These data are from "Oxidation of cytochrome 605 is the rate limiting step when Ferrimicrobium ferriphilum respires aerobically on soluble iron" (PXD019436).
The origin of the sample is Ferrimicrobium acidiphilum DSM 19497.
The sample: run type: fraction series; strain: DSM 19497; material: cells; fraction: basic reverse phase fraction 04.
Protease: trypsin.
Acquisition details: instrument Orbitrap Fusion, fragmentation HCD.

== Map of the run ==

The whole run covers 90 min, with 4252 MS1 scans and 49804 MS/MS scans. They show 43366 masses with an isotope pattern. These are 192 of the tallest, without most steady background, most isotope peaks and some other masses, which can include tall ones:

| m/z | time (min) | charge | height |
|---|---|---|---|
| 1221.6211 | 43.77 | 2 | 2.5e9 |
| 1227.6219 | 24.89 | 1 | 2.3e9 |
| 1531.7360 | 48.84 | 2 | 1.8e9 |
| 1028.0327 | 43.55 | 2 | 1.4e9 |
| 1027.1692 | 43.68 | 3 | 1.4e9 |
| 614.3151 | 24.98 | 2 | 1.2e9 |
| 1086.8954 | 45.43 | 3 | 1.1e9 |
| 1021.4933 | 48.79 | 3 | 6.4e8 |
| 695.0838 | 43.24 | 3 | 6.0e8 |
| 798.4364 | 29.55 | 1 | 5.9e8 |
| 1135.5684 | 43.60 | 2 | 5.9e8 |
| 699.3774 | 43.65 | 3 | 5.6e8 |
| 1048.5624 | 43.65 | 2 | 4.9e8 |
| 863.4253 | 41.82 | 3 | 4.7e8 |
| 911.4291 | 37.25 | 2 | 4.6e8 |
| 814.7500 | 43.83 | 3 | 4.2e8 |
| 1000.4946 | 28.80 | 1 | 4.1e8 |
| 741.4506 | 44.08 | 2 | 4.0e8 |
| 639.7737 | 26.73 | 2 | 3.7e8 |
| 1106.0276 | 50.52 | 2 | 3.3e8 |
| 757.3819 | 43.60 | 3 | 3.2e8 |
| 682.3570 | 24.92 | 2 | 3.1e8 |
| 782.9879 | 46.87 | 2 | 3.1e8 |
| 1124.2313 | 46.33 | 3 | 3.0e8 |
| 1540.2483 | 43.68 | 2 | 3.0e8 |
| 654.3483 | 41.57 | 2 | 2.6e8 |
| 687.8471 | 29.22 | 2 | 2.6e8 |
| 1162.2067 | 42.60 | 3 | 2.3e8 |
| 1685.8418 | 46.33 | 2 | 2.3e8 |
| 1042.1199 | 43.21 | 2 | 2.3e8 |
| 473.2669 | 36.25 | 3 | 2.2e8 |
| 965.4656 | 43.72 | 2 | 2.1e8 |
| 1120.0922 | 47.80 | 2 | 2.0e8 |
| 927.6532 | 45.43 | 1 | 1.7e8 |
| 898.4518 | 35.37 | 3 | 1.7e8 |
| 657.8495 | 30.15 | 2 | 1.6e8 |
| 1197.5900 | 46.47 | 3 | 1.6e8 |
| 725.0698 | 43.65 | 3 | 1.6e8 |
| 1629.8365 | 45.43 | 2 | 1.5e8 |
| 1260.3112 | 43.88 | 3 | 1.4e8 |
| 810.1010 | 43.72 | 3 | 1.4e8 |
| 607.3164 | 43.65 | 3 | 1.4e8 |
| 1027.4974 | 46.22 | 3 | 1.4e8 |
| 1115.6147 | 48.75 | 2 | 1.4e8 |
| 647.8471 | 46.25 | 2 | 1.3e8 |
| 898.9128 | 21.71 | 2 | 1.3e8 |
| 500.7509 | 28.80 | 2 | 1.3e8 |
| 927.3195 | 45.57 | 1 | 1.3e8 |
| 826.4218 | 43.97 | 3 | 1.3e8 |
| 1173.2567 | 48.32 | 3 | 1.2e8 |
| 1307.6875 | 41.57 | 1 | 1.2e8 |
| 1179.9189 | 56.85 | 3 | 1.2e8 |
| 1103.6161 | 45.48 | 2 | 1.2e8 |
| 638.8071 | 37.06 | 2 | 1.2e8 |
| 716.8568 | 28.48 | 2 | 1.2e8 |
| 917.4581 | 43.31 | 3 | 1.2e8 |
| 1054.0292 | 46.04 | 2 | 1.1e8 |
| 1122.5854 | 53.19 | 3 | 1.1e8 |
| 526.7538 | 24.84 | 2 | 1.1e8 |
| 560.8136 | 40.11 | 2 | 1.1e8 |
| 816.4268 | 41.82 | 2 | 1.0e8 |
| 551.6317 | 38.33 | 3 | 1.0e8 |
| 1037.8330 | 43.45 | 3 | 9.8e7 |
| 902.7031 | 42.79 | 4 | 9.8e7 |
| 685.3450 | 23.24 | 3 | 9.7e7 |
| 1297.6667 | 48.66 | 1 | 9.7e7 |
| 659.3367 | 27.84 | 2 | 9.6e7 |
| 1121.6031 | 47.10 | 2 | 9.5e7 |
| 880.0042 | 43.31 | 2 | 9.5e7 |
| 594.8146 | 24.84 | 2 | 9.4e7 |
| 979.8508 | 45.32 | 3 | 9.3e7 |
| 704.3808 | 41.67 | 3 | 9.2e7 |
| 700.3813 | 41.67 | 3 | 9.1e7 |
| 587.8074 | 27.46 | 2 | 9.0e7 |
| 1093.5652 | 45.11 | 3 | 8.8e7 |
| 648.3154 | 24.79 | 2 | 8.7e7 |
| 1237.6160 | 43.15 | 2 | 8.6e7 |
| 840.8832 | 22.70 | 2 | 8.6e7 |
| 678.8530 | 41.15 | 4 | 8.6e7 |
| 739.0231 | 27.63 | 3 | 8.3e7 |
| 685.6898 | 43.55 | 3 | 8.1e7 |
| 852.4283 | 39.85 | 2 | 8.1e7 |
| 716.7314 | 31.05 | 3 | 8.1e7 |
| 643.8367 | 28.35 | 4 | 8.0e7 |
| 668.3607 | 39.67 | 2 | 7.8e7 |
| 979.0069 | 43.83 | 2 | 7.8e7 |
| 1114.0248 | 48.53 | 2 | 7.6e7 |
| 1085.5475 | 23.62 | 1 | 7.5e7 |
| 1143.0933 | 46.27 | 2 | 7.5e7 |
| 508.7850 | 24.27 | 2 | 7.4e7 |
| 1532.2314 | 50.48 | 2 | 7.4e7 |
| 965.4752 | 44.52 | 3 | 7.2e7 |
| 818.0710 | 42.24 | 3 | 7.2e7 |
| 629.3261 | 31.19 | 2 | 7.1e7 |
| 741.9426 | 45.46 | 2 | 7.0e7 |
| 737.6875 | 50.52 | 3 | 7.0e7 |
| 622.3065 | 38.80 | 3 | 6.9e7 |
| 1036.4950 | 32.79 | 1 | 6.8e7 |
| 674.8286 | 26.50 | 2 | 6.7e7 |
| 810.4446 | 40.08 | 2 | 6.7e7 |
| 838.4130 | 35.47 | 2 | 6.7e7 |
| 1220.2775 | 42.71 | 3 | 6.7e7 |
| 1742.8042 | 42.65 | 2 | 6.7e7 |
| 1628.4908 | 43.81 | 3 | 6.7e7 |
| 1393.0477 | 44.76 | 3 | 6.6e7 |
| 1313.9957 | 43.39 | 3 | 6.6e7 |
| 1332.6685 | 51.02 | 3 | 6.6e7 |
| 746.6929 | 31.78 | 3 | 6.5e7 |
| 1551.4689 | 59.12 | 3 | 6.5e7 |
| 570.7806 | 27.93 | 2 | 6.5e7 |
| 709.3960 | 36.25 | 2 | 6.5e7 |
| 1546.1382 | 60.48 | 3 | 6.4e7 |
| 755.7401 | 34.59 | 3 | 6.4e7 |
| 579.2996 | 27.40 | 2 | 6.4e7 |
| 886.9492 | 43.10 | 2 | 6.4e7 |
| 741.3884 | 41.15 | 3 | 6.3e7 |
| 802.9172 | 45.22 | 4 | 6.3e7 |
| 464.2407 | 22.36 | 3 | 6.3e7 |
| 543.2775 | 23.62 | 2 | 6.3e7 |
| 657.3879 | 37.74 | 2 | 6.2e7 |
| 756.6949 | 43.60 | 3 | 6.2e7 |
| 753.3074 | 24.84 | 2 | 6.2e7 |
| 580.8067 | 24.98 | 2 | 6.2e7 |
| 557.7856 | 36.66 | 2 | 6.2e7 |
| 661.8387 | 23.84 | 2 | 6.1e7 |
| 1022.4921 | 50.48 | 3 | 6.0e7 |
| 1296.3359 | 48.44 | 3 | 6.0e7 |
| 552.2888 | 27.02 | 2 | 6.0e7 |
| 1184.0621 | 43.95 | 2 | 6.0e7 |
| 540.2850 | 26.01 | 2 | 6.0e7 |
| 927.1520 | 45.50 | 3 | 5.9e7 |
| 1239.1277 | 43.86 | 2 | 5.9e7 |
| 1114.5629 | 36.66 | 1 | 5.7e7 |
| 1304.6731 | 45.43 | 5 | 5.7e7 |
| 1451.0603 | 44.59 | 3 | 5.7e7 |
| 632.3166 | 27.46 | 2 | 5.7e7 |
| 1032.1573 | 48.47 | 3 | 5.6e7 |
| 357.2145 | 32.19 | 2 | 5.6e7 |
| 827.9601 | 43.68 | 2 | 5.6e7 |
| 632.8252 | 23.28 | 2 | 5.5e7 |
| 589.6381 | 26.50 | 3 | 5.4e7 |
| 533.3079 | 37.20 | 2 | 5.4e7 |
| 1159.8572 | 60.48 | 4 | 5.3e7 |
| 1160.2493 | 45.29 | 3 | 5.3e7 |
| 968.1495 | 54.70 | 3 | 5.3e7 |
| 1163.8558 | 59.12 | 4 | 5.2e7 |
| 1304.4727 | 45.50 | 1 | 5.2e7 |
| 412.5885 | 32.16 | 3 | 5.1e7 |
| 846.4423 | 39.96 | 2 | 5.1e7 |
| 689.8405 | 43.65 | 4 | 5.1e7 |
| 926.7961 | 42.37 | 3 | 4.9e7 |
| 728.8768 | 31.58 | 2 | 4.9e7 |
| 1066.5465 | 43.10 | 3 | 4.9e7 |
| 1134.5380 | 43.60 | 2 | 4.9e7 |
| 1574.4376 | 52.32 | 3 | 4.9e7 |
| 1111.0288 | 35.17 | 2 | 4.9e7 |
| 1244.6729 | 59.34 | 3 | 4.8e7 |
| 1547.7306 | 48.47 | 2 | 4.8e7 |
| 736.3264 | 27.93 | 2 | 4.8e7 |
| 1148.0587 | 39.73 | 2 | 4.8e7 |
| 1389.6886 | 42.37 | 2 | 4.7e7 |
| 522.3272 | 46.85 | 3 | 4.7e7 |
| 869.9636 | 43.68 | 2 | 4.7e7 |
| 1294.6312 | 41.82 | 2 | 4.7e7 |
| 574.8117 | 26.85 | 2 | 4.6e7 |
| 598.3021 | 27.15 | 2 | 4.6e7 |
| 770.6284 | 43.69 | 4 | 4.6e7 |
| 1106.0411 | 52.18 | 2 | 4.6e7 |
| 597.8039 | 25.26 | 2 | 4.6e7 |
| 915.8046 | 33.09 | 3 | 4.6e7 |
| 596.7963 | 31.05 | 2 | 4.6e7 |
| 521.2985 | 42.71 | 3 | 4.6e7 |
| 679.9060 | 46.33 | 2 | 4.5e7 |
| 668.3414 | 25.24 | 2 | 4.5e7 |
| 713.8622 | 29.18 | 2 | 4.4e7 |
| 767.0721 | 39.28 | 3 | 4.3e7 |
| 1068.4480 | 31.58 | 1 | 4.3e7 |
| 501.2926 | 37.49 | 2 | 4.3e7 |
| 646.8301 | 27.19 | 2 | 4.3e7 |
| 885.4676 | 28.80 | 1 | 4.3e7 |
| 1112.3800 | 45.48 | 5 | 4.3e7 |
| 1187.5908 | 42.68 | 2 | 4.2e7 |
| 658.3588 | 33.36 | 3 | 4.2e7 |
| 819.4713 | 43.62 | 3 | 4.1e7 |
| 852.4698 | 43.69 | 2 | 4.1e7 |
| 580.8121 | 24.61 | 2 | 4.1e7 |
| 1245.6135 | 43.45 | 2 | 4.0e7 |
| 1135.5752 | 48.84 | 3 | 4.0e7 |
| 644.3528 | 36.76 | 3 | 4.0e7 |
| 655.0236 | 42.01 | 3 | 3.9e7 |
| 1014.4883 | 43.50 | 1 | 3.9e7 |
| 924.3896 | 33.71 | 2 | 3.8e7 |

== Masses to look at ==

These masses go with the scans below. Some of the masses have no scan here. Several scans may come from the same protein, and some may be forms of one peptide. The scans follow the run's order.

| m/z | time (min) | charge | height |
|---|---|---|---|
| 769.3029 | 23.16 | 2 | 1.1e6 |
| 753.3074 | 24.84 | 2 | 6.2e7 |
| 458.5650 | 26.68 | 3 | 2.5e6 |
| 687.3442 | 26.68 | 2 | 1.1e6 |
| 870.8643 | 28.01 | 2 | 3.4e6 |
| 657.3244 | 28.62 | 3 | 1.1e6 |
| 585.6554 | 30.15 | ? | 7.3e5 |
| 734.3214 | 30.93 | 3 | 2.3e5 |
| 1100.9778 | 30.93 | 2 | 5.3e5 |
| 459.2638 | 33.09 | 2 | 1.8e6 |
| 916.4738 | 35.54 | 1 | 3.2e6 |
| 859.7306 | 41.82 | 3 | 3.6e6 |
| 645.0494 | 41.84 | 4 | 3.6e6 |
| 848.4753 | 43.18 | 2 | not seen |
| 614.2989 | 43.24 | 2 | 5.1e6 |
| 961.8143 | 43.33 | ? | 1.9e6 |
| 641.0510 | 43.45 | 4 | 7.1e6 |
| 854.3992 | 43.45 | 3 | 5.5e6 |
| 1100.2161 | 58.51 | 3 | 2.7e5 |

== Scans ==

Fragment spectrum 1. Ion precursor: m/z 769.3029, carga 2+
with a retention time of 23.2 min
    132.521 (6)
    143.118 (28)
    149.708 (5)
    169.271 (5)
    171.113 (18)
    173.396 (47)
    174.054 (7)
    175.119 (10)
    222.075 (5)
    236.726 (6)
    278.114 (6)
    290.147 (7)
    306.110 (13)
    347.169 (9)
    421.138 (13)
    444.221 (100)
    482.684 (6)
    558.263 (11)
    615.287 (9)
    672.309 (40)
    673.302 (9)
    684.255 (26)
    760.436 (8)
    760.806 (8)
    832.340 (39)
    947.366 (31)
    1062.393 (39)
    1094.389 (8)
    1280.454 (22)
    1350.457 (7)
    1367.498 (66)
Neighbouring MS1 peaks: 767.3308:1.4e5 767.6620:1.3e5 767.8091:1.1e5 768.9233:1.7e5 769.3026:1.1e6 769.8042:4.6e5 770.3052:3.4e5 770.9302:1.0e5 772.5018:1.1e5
Peak labels: {"y1 +R": 175.119, "y2 +D": 290.147, "y3 +G": 347.169, "y4 +P": 444.221, "y5 +N": 558.263, "y6 +G": 615.287, "y7 +G": 672.309, "y8 +C(cam)": 832.340, "y9 +D": 947.366, "y10 +D": 1062.393, "y11 +W(diox)": 1280.454, "y12 +S": 1367.498, "y12^2": 684.255, "b2 +AV": 171.113, "b10": 1094.389, "y12-NH3": 1350.457, "a2": 143.118, "int SW(diox)-CO": 278.114, "int SW(diox)": 306.110, "int SW(diox)D": 421.138}
Candidates:
* AVSW(diox)DDC(cam)GGNPGDR	fairly confident
Source protein: Isocitrate dehydrogenase [NADP] (icd2, A0A0D8FUQ2)

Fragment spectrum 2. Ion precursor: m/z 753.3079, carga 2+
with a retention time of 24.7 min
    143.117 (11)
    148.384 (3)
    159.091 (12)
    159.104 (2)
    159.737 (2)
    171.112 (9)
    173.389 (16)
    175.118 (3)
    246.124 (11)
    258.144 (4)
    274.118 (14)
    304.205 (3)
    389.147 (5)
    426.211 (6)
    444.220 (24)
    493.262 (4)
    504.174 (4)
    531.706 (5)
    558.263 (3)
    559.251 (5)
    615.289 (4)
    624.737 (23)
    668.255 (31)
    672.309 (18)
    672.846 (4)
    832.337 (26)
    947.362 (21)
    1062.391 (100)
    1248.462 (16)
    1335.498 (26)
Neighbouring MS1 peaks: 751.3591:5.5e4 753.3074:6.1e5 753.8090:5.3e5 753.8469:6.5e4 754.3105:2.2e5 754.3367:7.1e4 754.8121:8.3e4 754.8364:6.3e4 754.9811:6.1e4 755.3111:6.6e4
Relative to scan 1, this peptide measures about 31.99 Da lighter. The peaks in common include scan 1's b2, y1, y5, y6, y7, y8 and y9. Moved by the same mass, divided by the ion's charge: that scan's b10 to 1062.391, y11 to 1248.462, y12 to 1335.498, y12^2 to 668.255.
Peak labels: {"y1 +R": 175.118, "y5": 558.263, "y6 +G": 615.289, "y7 +G": 672.309, "y8 +C(cam)": 832.337, "y9 +D": 947.362, "y11 +WD": 1248.462, "y11^2": 624.737, "y12 +S": 1335.498, "y12^2": 668.255, "b2 +AV": 171.112, "b3 +S": 258.144, "b4 +W": 444.220, "b5 +D": 559.251, "b10": 1062.391, "b4-H2O": 426.211, "a2": 143.117, "int SW-CO": 246.124, "int SW": 274.118, "int SWD": 389.147, "int SWDD": 504.174, "Imm-W": 159.091}
Candidates:
* AVSWDDC(cam)GGNPGDR	confident
Source protein: Isocitrate dehydrogenase [NADP] (icd2, A0A0D8FUQ2)

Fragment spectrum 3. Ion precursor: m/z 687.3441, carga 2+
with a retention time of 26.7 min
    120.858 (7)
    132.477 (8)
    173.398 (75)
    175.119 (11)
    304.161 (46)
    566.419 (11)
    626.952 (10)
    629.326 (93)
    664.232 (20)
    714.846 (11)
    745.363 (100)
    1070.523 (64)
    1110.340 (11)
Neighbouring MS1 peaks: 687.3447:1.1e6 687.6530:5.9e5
Peak labels: {"y1 +R": 175.119, "y2 +E": 304.161, "y5 +PLD": 629.326, "b6": 745.363, "b9 +PLD": 1070.523}
Candidates:
* YRNPVDPLDER	fairly confident
Source protein: Aminopeptidase (pepN, A0A0D8FXE1)

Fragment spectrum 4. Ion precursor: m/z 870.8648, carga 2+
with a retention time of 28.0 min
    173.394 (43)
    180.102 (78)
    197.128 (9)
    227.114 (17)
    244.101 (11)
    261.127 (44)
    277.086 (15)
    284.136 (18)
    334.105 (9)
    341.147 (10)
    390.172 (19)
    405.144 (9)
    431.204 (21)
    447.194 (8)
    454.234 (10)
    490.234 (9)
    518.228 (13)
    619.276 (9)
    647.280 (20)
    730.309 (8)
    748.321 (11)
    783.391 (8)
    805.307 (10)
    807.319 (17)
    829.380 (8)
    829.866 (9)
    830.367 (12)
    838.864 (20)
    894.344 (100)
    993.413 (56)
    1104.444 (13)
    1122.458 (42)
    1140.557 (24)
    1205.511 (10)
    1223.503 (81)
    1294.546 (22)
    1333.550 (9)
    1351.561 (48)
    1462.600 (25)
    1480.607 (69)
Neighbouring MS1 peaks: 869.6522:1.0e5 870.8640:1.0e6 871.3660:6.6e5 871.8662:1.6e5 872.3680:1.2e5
Peak labels: {"y2 +HA": 227.114, "y3 +G": 284.136, "y4 +F": 431.204, "y6 +SE": 647.280, "y7 +C(cam)": 807.319, "y8 +S": 894.344, "y9 +V": 993.413, "y10 +E": 1122.458, "y11 +T": 1223.503, "y12 +A": 1294.546, "y13 +G": 1351.561, "y14 +E": 1480.607, "b2 +LM(ox)": 261.127, "b3 +E": 390.172, "b4 +G": 447.194, "b5 +A": 518.228, "b6 +T": 619.276, "b7 +E": 748.321, "y10-H2O": 1104.444, "y13-H2O": 1333.550, "y14-H2O": 1462.600, "b2-CH4SO": 197.128, "b5-CH4SO": 454.234, "b7-H2O": 730.309, "b8-CH4SO": 783.391, "b8-H2O": 829.380, "a5": 490.234, "p-CH4SO^2": 838.864, "int M(ox)E": 277.086, "int M(ox)EG": 334.105, "int M(ox)EGA": 405.144}
Candidates:
* LM(ox)EGATEVSC(cam)SEFGHA	confident
Source protein: Isocitrate dehydrogenase [NADP] (icd2, A0A0D8FUQ2)

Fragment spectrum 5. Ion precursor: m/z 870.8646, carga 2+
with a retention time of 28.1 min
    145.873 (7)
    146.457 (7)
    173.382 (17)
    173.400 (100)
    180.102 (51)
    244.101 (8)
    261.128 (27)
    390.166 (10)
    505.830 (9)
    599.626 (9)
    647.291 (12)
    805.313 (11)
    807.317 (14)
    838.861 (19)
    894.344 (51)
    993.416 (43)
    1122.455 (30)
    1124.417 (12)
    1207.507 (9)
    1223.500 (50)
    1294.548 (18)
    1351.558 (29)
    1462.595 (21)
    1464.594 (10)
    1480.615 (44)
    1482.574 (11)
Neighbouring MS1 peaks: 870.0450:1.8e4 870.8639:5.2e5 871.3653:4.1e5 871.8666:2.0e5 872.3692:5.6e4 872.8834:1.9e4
The same precursor as scan 4 and at about the same time. Recurring here: scan 4's y7, y8, y9, y10, y11, y12, y13 and y14.
Peak labels: {"y6": 647.291, "y7 +C(cam)": 807.317, "y8 +S": 894.344, "y9 +V": 993.416, "y10 +E": 1122.455, "y11 +T": 1223.500, "y12 +A": 1294.548, "y13 +G": 1351.558, "y14 +E": 1480.615, "b2 +LM(ox)": 261.128, "b3 +E": 390.166, "y14-H2O": 1462.595, "y15-H2O^2": 805.313}
Candidates:
* LM(ox)EGATEVSC(cam)SEFGHA	confident
Source protein: Isocitrate dehydrogenase [NADP] (icd2, A0A0D8FUQ2)

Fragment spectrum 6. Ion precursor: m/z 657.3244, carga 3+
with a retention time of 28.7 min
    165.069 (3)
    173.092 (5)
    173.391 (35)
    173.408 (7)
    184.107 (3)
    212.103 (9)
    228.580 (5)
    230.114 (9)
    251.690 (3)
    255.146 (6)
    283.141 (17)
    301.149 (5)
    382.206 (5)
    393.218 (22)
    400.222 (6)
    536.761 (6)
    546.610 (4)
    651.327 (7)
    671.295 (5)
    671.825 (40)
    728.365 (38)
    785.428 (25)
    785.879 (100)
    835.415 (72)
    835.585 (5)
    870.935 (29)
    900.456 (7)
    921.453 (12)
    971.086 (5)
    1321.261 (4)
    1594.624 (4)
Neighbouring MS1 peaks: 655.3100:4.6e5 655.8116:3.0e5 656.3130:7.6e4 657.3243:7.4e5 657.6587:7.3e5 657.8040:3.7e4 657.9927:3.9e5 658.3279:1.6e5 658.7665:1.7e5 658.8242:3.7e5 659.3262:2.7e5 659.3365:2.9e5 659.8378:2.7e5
Peak labels: {"y6": 785.428, "y6^2": 393.218, "y7 +D": 900.456, "y9^2 +GD": 536.761, "y12^2 +GNV": 671.825, "y13^2 +L": 728.365, "y14^2 +D": 785.879, "y15^2 +V": 835.415, "y16^2 +A": 870.935, "y17^2 +T": 921.453, "b3 +GAT": 230.114, "b4 +A": 301.149, "b5 +V": 400.222, "b3-H2O": 212.103, "b4-H2O": 283.141, "b5-H2O": 382.206, "p-H2O^3": 651.327, "int AT": 173.092}
Candidates:
* GATAVDLGNVGDDPDEIRR	confident
Source protein: Molybdopterin molybdenumtransferase (moeA, A0A0D8FYS6)

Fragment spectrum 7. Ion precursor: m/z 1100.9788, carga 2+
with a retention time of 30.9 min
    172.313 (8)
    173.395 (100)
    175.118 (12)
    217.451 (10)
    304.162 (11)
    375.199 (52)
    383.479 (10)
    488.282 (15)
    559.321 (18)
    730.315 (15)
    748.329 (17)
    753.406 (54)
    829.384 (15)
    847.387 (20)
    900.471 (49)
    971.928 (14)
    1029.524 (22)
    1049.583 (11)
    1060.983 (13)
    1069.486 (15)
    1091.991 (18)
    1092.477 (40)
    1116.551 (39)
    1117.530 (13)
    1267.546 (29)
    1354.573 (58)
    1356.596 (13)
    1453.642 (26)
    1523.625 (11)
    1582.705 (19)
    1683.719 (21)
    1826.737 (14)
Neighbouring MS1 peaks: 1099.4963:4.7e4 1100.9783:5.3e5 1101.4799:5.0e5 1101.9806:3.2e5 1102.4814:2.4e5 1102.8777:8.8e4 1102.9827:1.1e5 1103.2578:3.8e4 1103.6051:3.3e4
Against scan 4, the neutral mass is about 460.23 Da heavier. Recurring here: scan 4's b7. Shifted by that mass: that scan's y7 to 1267.546 (y11 here), y8 to 1354.573 (y12 here), y9 to 1453.642 (y13 here), y10 to 1582.705 (y14 here), y11 to 1683.719 (y15 here).
Peak labels: {"y1 +R": 175.118, "y2 +E": 304.162, "y3 +A": 375.199, "y4 +I": 488.282, "y5 +A": 559.321, "y7 +GH": 753.406, "y8 +F": 900.471, "y9 +E": 1029.524, "y10 +S": 1116.551, "y11 +C(triox)": 1267.546, "y12 +S": 1354.573, "y13 +V": 1453.642, "y14 +E": 1582.705, "y15 +T": 1683.719, "b7": 748.329, "b8 +V": 847.387, "b17": 1826.737, "b7-H2O": 730.315, "b8-H2O": 829.384, "p-H2O^2": 1091.991, "p-NH3^2": 1092.477}
Candidates:
* LM(ox)EGATEVSC(triox)SEFGHAIAER	fairly confident
Source protein: Isocitrate dehydrogenase [NADP] (icd2, A0A0D8FUQ2)

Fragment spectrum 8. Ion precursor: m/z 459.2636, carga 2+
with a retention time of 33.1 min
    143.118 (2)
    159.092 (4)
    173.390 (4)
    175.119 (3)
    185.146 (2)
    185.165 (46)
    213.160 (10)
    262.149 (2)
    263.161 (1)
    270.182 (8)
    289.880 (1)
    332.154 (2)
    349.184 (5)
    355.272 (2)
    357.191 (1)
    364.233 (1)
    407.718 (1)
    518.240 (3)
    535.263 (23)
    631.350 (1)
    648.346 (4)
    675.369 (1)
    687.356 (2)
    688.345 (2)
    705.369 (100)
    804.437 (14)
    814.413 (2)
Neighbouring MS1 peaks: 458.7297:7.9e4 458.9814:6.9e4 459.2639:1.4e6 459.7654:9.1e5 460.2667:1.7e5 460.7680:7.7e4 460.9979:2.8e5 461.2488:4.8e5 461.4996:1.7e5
Peak labels: {"y1 +R": 175.119, "y2 +S": 262.149, "y3 +S": 349.184, "y4 +W": 535.263, "y5 +L": 648.346, "y6 +G": 705.369, "y7 +V": 804.437, "b2 +LV": 213.160, "b3 +G": 270.182, "y3-NH3": 332.154, "y4-NH3": 518.240, "y6-H2O": 687.356, "y6-NH3": 688.345, "a2": 185.165, "int GLW": 357.191, "Imm-W": 159.092}
Candidates:
* LVGLWSSR	confident
Source protein: UDP-N-acetylglucosamine--N-acetylmuramyl-(Pentapeptide) pyrophosphoryl-undecaprenol N-acetylglucosamine transferase (murG, A0A0D8FUK8)

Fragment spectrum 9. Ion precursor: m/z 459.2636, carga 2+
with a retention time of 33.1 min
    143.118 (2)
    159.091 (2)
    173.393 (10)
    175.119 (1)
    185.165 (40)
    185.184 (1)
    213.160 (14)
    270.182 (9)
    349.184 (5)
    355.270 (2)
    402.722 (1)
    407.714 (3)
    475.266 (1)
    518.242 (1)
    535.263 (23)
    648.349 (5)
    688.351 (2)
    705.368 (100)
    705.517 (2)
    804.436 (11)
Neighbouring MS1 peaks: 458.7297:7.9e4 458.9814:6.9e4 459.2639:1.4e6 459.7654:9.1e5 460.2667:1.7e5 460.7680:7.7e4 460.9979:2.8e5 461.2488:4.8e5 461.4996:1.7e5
Same precursor as scan 8 and at about the same time. Recurring here: that scan's b2, b3, y1, y3, y4, y5, y6 and y7.
Peak labels: {"y1 +R": 175.119, "y3 +SS": 349.184, "y4 +W": 535.263, "y5 +L": 648.349, "y6 +G": 705.368, "y7 +V": 804.436, "y7^2": 402.722, "b2 +LV": 213.160, "b3 +G": 270.182, "y4-NH3": 518.242, "a2": 185.165, "Imm-W": 159.091}
Candidates:
* LVGLWSSR	confident
Source protein: UDP-N-acetylglucosamine--N-acetylmuramyl-(Pentapeptide) pyrophosphoryl-undecaprenol N-acetylglucosamine transferase (murG, A0A0D8FUK8)

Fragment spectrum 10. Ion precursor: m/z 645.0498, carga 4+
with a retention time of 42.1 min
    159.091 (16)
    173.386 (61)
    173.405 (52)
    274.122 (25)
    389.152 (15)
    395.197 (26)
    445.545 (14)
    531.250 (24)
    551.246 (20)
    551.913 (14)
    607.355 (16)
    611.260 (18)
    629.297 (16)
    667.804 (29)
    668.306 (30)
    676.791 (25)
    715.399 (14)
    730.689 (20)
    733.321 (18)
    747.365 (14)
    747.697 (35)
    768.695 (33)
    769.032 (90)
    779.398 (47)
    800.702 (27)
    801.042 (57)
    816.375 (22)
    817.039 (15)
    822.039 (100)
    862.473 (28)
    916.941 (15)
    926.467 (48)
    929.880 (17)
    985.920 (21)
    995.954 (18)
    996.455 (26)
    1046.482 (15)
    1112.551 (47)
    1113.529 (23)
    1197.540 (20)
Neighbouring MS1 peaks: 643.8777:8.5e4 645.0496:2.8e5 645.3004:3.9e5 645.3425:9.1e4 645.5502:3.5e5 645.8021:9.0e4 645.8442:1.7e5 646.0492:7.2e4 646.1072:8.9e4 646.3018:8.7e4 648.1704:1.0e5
Peak labels: {"y3 +TM(ox)K": 395.197, "y5 +LV": 607.355, "y7 +GD": 779.398, "y8 +F": 926.467, "y9 +W": 1112.551, "y16^2": 995.954, "y19^3 +DVV": 768.695, "y20^3 +C(cam)": 822.039, "b2 +IC(cam)": 274.122, "b3 +D": 389.152, "b10": 1197.540, "b11^2 +H": 667.804, "b12^2 +M": 733.321, "b13^3 +W": 551.246, "b16^2 +FGD": 985.920, "y7-CH4SO": 715.399, "y8-CH4SO": 862.473, "Imm-W": 159.091, "b11^2 M+1": 668.306, "y16^2 M+1": 996.455}
Candidates:
* IC(cam)DVVC(cam)HEIAHMWFGDLVTM(ox)K	confident
Source protein: Aminopeptidase (pepN, A0A0D8FXE1)

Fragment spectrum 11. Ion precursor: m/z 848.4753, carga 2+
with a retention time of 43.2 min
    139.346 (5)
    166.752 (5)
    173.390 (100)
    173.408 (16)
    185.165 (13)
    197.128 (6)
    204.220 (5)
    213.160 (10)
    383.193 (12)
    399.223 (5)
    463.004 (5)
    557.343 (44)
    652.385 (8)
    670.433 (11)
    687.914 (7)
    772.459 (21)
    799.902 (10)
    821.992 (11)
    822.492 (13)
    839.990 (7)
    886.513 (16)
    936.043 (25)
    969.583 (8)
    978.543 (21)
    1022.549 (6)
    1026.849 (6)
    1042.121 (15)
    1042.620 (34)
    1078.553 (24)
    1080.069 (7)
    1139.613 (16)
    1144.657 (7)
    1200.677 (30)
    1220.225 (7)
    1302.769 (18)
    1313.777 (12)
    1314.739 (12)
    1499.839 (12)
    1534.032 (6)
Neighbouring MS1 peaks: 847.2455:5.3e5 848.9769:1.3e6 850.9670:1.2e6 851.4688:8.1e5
Peak labels: {"y5": 557.343, "y6 +I": 670.433, "y8 +WL": 969.583, "y11 +GSS": 1200.677, "y12 +I": 1313.777, "y14 +GE": 1499.839, "b2 +PV": 197.128, "b4 +GE": 383.193, "b11": 1139.613, "int VGEI": 399.223}
Candidates:
* PVGEIGSSWLIPVVSR	fairly confident
Source protein: Aminopeptidase (pepN, A0A0D8FXE1)

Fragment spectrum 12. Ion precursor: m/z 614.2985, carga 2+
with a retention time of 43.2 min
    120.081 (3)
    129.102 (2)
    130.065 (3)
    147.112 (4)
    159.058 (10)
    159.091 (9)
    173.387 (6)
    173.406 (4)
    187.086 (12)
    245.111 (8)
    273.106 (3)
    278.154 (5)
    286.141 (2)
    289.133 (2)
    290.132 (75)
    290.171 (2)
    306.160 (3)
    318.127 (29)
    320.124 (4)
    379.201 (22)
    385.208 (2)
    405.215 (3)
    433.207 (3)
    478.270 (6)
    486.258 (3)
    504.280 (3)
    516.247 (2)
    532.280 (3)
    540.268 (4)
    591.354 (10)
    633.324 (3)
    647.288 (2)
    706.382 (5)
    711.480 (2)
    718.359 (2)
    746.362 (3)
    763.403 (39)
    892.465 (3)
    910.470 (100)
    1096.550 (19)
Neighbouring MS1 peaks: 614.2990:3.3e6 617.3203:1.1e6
Peak labels: {"y1 +K": 147.112, "y2 +M": 278.154, "y3 +T": 379.201, "y4 +V": 478.270, "y5 +L": 591.354, "y6 +D": 706.382, "y7 +G": 763.403, "y8 +F": 910.470, "y9 +W": 1096.550, "b2 +MW": 318.127, "y1-H2O": 129.102, "y8-H2O": 892.465, "y9-NH3^2": 540.268, "a2": 290.132, "int GDL": 286.141, "int FGD": 320.124, "int GDLV": 385.208, "int FGDL": 433.207, "Imm-F": 120.081, "Imm-W": 159.091}
Candidates:
* MWFGDLVTMK	confident
Source protein: Aminopeptidase (pepN, A0A0D8FXE1)

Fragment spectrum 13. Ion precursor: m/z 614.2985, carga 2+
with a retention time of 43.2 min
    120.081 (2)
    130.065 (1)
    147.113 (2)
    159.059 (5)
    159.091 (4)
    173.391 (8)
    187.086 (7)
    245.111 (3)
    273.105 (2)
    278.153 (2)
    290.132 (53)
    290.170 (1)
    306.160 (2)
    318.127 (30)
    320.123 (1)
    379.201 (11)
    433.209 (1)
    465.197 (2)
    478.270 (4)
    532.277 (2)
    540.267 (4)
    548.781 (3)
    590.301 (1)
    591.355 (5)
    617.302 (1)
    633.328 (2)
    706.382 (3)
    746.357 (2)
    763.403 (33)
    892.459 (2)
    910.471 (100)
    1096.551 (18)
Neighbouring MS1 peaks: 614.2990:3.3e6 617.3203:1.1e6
The same precursor as scan 12 and at about the same time. The peaks in common include that scan's y2, y3, y4, y5, y6, y7, y8 and y9.
Peak labels: {"y1 +K": 147.113, "y2 +M": 278.153, "y3 +T": 379.201, "y4 +V": 478.270, "y5 +L": 591.355, "y6 +D": 706.382, "y7 +G": 763.403, "y8 +F": 910.471, "y9 +W": 1096.551, "y9^2": 548.781, "b2 +MW": 318.127, "b3 +F": 465.197, "y8-H2O": 892.459, "y9-NH3^2": 540.267, "a2": 290.132, "int FGD": 320.123, "int FGDL": 433.209, "Imm-F": 120.081, "Imm-W": 159.091}
Candidates:
* MWFGDLVTMK	confident
Source protein: Aminopeptidase (pepN, A0A0D8FXE1)

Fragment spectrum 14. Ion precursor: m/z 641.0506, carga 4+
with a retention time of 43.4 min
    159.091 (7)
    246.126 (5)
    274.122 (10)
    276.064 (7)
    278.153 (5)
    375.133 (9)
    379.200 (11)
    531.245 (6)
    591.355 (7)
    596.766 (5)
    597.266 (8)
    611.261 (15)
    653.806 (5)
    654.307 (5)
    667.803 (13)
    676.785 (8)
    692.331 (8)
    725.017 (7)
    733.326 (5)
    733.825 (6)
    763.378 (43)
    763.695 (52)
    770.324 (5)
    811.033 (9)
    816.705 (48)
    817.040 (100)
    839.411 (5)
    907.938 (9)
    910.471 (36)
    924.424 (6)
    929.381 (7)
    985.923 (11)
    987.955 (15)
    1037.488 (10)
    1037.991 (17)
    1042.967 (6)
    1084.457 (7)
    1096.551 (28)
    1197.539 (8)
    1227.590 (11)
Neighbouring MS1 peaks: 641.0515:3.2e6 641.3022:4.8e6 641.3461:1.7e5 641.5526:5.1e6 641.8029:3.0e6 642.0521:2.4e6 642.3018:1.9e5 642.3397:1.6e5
Against scan 10, this peptide measures about 16.00 Da lighter. The peaks in common include scan 10's b2, b10, b11^2, b12^2 and b16^2. Shifted by that mass, divided by the ion's charge: that scan's y3 to 379.200, y5 to 591.355, y8 to 910.471, y9 to 1096.551, y16^2 to 987.955.
Peak labels: {"y2 +MK": 278.153, "y3 +T": 379.200, "y5 +LV": 591.355, "y8 +FGD": 910.471, "y9 +W": 1096.551, "y10 +M": 1227.590, "y14^2": 839.411, "y15^2 +H": 907.938, "y16^2 +C(cam)": 987.955, "y17^2 +V": 1037.488, "y18^3 +V": 725.017, "y20^3 +C(cam)D": 816.705, "b2 +IC(cam)": 274.122, "b10": 1197.539, "b11^2 +H": 667.803, "b12^2 +M": 733.326, "b16^2": 985.923, "a2": 246.126, "int C(cam)D": 276.064, "int C(cam)DV": 375.133, "Imm-W": 159.091, "b12^2 M+1": 733.825, "y20^3 M+1": 817.040, "y17^2 M+1": 1037.991}
Candidates:
* IC(cam)DVVC(cam)HEIAHMWFGDLVTMK	confident
Source protein: Aminopeptidase (pepN, A0A0D8FXE1)

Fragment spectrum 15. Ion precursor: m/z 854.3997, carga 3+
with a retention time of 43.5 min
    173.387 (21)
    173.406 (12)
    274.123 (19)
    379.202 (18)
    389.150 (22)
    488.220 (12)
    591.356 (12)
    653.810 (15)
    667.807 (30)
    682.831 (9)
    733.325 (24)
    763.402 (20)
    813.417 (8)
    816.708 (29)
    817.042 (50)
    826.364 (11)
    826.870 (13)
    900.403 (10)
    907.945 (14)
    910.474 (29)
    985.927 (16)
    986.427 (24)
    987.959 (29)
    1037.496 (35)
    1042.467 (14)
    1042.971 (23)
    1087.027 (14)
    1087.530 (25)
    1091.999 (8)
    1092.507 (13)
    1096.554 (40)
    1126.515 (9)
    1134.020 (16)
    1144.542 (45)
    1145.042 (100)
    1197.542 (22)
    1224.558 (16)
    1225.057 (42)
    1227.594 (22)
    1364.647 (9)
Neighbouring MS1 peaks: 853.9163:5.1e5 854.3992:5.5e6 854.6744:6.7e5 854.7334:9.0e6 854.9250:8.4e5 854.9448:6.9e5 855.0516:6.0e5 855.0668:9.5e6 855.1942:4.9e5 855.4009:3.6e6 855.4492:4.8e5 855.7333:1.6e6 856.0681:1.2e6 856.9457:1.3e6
The same neutral mass as scan 14, at another charge and at about the same time. Shared peaks include scan 14's y5, y8, y9, y10, y15^2, y16^2, y17^2 and y20^3.
Peak labels: {"y3 +TMK": 379.202, "y5 +LV": 591.356, "y7 +GD": 763.402, "y8 +F": 910.474, "y9 +W": 1096.554, "y10 +M": 1227.594, "y11 +H": 1364.647, "y11^2": 682.831, "y15^2": 907.945, "y16^2 +C(cam)": 987.959, "y17^2 +V": 1037.496, "y18^2 +V": 1087.027, "y19^2 +D": 1144.542, "y20^2 +C(cam)": 1224.558, "y20^3": 816.708, "b2 +IC(cam)": 274.123, "b3 +D": 389.150, "b4 +V": 488.220, "b9": 1126.515, "b10 +A": 1197.542, "b11^2 +H": 667.807, "b12^2 +M": 733.325, "b13^2 +W": 826.364, "b16^2 +FGD": 985.927, "b17^2 +L": 1042.467, "b18^2 +V": 1091.999, "y20^3 M+1": 817.042, "b13^2 M+1": 826.870, "b16^2 M+1": 986.427, "b17^2 M+1": 1042.971, "y18^2 M+1": 1087.530, "b18^2 M+1": 1092.507, "y19^2 M+1": 1145.042, "y20^2 M+1": 1225.057}
Candidates:
* IC(cam)DVVC(cam)HEIAHMWFGDLVTMK	confident
Source protein: Aminopeptidase (pepN, A0A0D8FXE1)

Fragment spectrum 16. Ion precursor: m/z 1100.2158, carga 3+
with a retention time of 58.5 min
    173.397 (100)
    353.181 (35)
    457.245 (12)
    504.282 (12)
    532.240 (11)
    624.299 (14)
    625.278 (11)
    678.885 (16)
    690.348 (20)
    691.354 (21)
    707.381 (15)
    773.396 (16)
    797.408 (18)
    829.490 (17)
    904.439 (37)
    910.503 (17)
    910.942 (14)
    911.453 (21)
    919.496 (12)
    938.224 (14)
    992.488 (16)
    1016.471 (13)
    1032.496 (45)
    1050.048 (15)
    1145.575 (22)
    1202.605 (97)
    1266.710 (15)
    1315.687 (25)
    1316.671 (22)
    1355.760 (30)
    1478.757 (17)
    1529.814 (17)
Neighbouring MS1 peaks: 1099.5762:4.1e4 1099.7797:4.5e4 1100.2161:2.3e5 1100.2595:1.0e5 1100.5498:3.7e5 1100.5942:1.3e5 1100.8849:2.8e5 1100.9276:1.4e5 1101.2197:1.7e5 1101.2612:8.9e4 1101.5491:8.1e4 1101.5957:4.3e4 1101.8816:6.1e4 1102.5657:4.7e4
Peak labels: {"y4": 504.282, "y6 +AD": 690.348, "y8 +DV": 904.439, "y9 +Q": 1032.496, "y10 +L": 1145.575, "y11 +G": 1202.605, "y12 +L": 1315.687, "y13 +Y": 1478.757, "b4": 457.245, "b8": 797.408, "b9 +I": 910.503, "b13": 1266.710, "b14^2 +M(ox)": 707.381, "b17^2 +MFE": 910.942, "b18^2 +Y": 992.488}
Candidates:
* DKVNPGSVILSGVM(ox)MFEYLGLQDVADDITR	leaning
* DKVNPGSVILSGVMM(ox)FEYLGLQDVADDITR	doubtful
Same sequence; the site is what is uncertain.
Source protein: Isocitrate dehydrogenase [NADP] (icd2, A0A0D8FUQ2)

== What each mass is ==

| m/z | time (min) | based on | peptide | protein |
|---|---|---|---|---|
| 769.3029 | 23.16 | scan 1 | AVSW(diox)DDC(cam)GGNPGDR | icd2 |
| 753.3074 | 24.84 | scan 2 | AVSWDDC(cam)GGNPGDR | icd2 |
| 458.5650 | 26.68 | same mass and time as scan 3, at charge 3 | YRNPVDPLDER | pepN |
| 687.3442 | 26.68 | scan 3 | YRNPVDPLDER | pepN |
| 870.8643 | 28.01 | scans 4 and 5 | LM(ox)EGATEVSC(cam)SEFGHA | icd2 |
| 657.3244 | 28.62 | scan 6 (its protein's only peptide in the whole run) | GATAVDLGNVGDDPDEIRR | moeA (rests on one peptide) |
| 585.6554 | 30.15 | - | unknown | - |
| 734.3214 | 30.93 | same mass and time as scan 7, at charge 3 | LM(ox)EGATEVSC(triox)SEFGHAIAER | icd2 |
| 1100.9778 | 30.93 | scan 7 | LM(ox)EGATEVSC(triox)SEFGHAIAER | icd2 |
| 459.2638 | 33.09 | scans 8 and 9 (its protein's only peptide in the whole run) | LVGLWSSR | murG (rests on one peptide) |
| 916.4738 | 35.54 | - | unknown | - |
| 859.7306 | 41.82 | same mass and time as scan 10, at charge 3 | IC(cam)DVVC(cam)HEIAHMWFGDLVTM(ox)K | pepN |
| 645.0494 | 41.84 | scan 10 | IC(cam)DVVC(cam)HEIAHMWFGDLVTM(ox)K | pepN |
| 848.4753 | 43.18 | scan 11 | PVGEIGSSWLIPVVSR | pepN |
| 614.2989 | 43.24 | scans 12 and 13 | MWFGDLVTMK | pepN |
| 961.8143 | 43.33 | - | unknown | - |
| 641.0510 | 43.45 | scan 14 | IC(cam)DVVC(cam)HEIAHMWFGDLVTMK | pepN |
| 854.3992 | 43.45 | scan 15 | IC(cam)DVVC(cam)HEIAHMWFGDLVTMK | pepN |
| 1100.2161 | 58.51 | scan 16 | DKVNPGSVILSGVM(ox)MFEYLGLQDVADDITR (site uncertain) | icd2 |

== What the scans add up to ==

- Scans 1, 2, 4, 5, 7 and 16: 4 peptides of Isocitrate dehydrogenase [NADP] (icd2, A0A0D8FUQ2). These scans cover residues 241-254, 331-360 and 378-397 of its 398 residues.
- Scans 3, 10, 11, 12, 13, 14 and 15: 4 peptides of Aminopeptidase (pepN, A0A0D8FXE1). These scans cover residues 295-315, 479-494 and 705-715 of its 847 residues.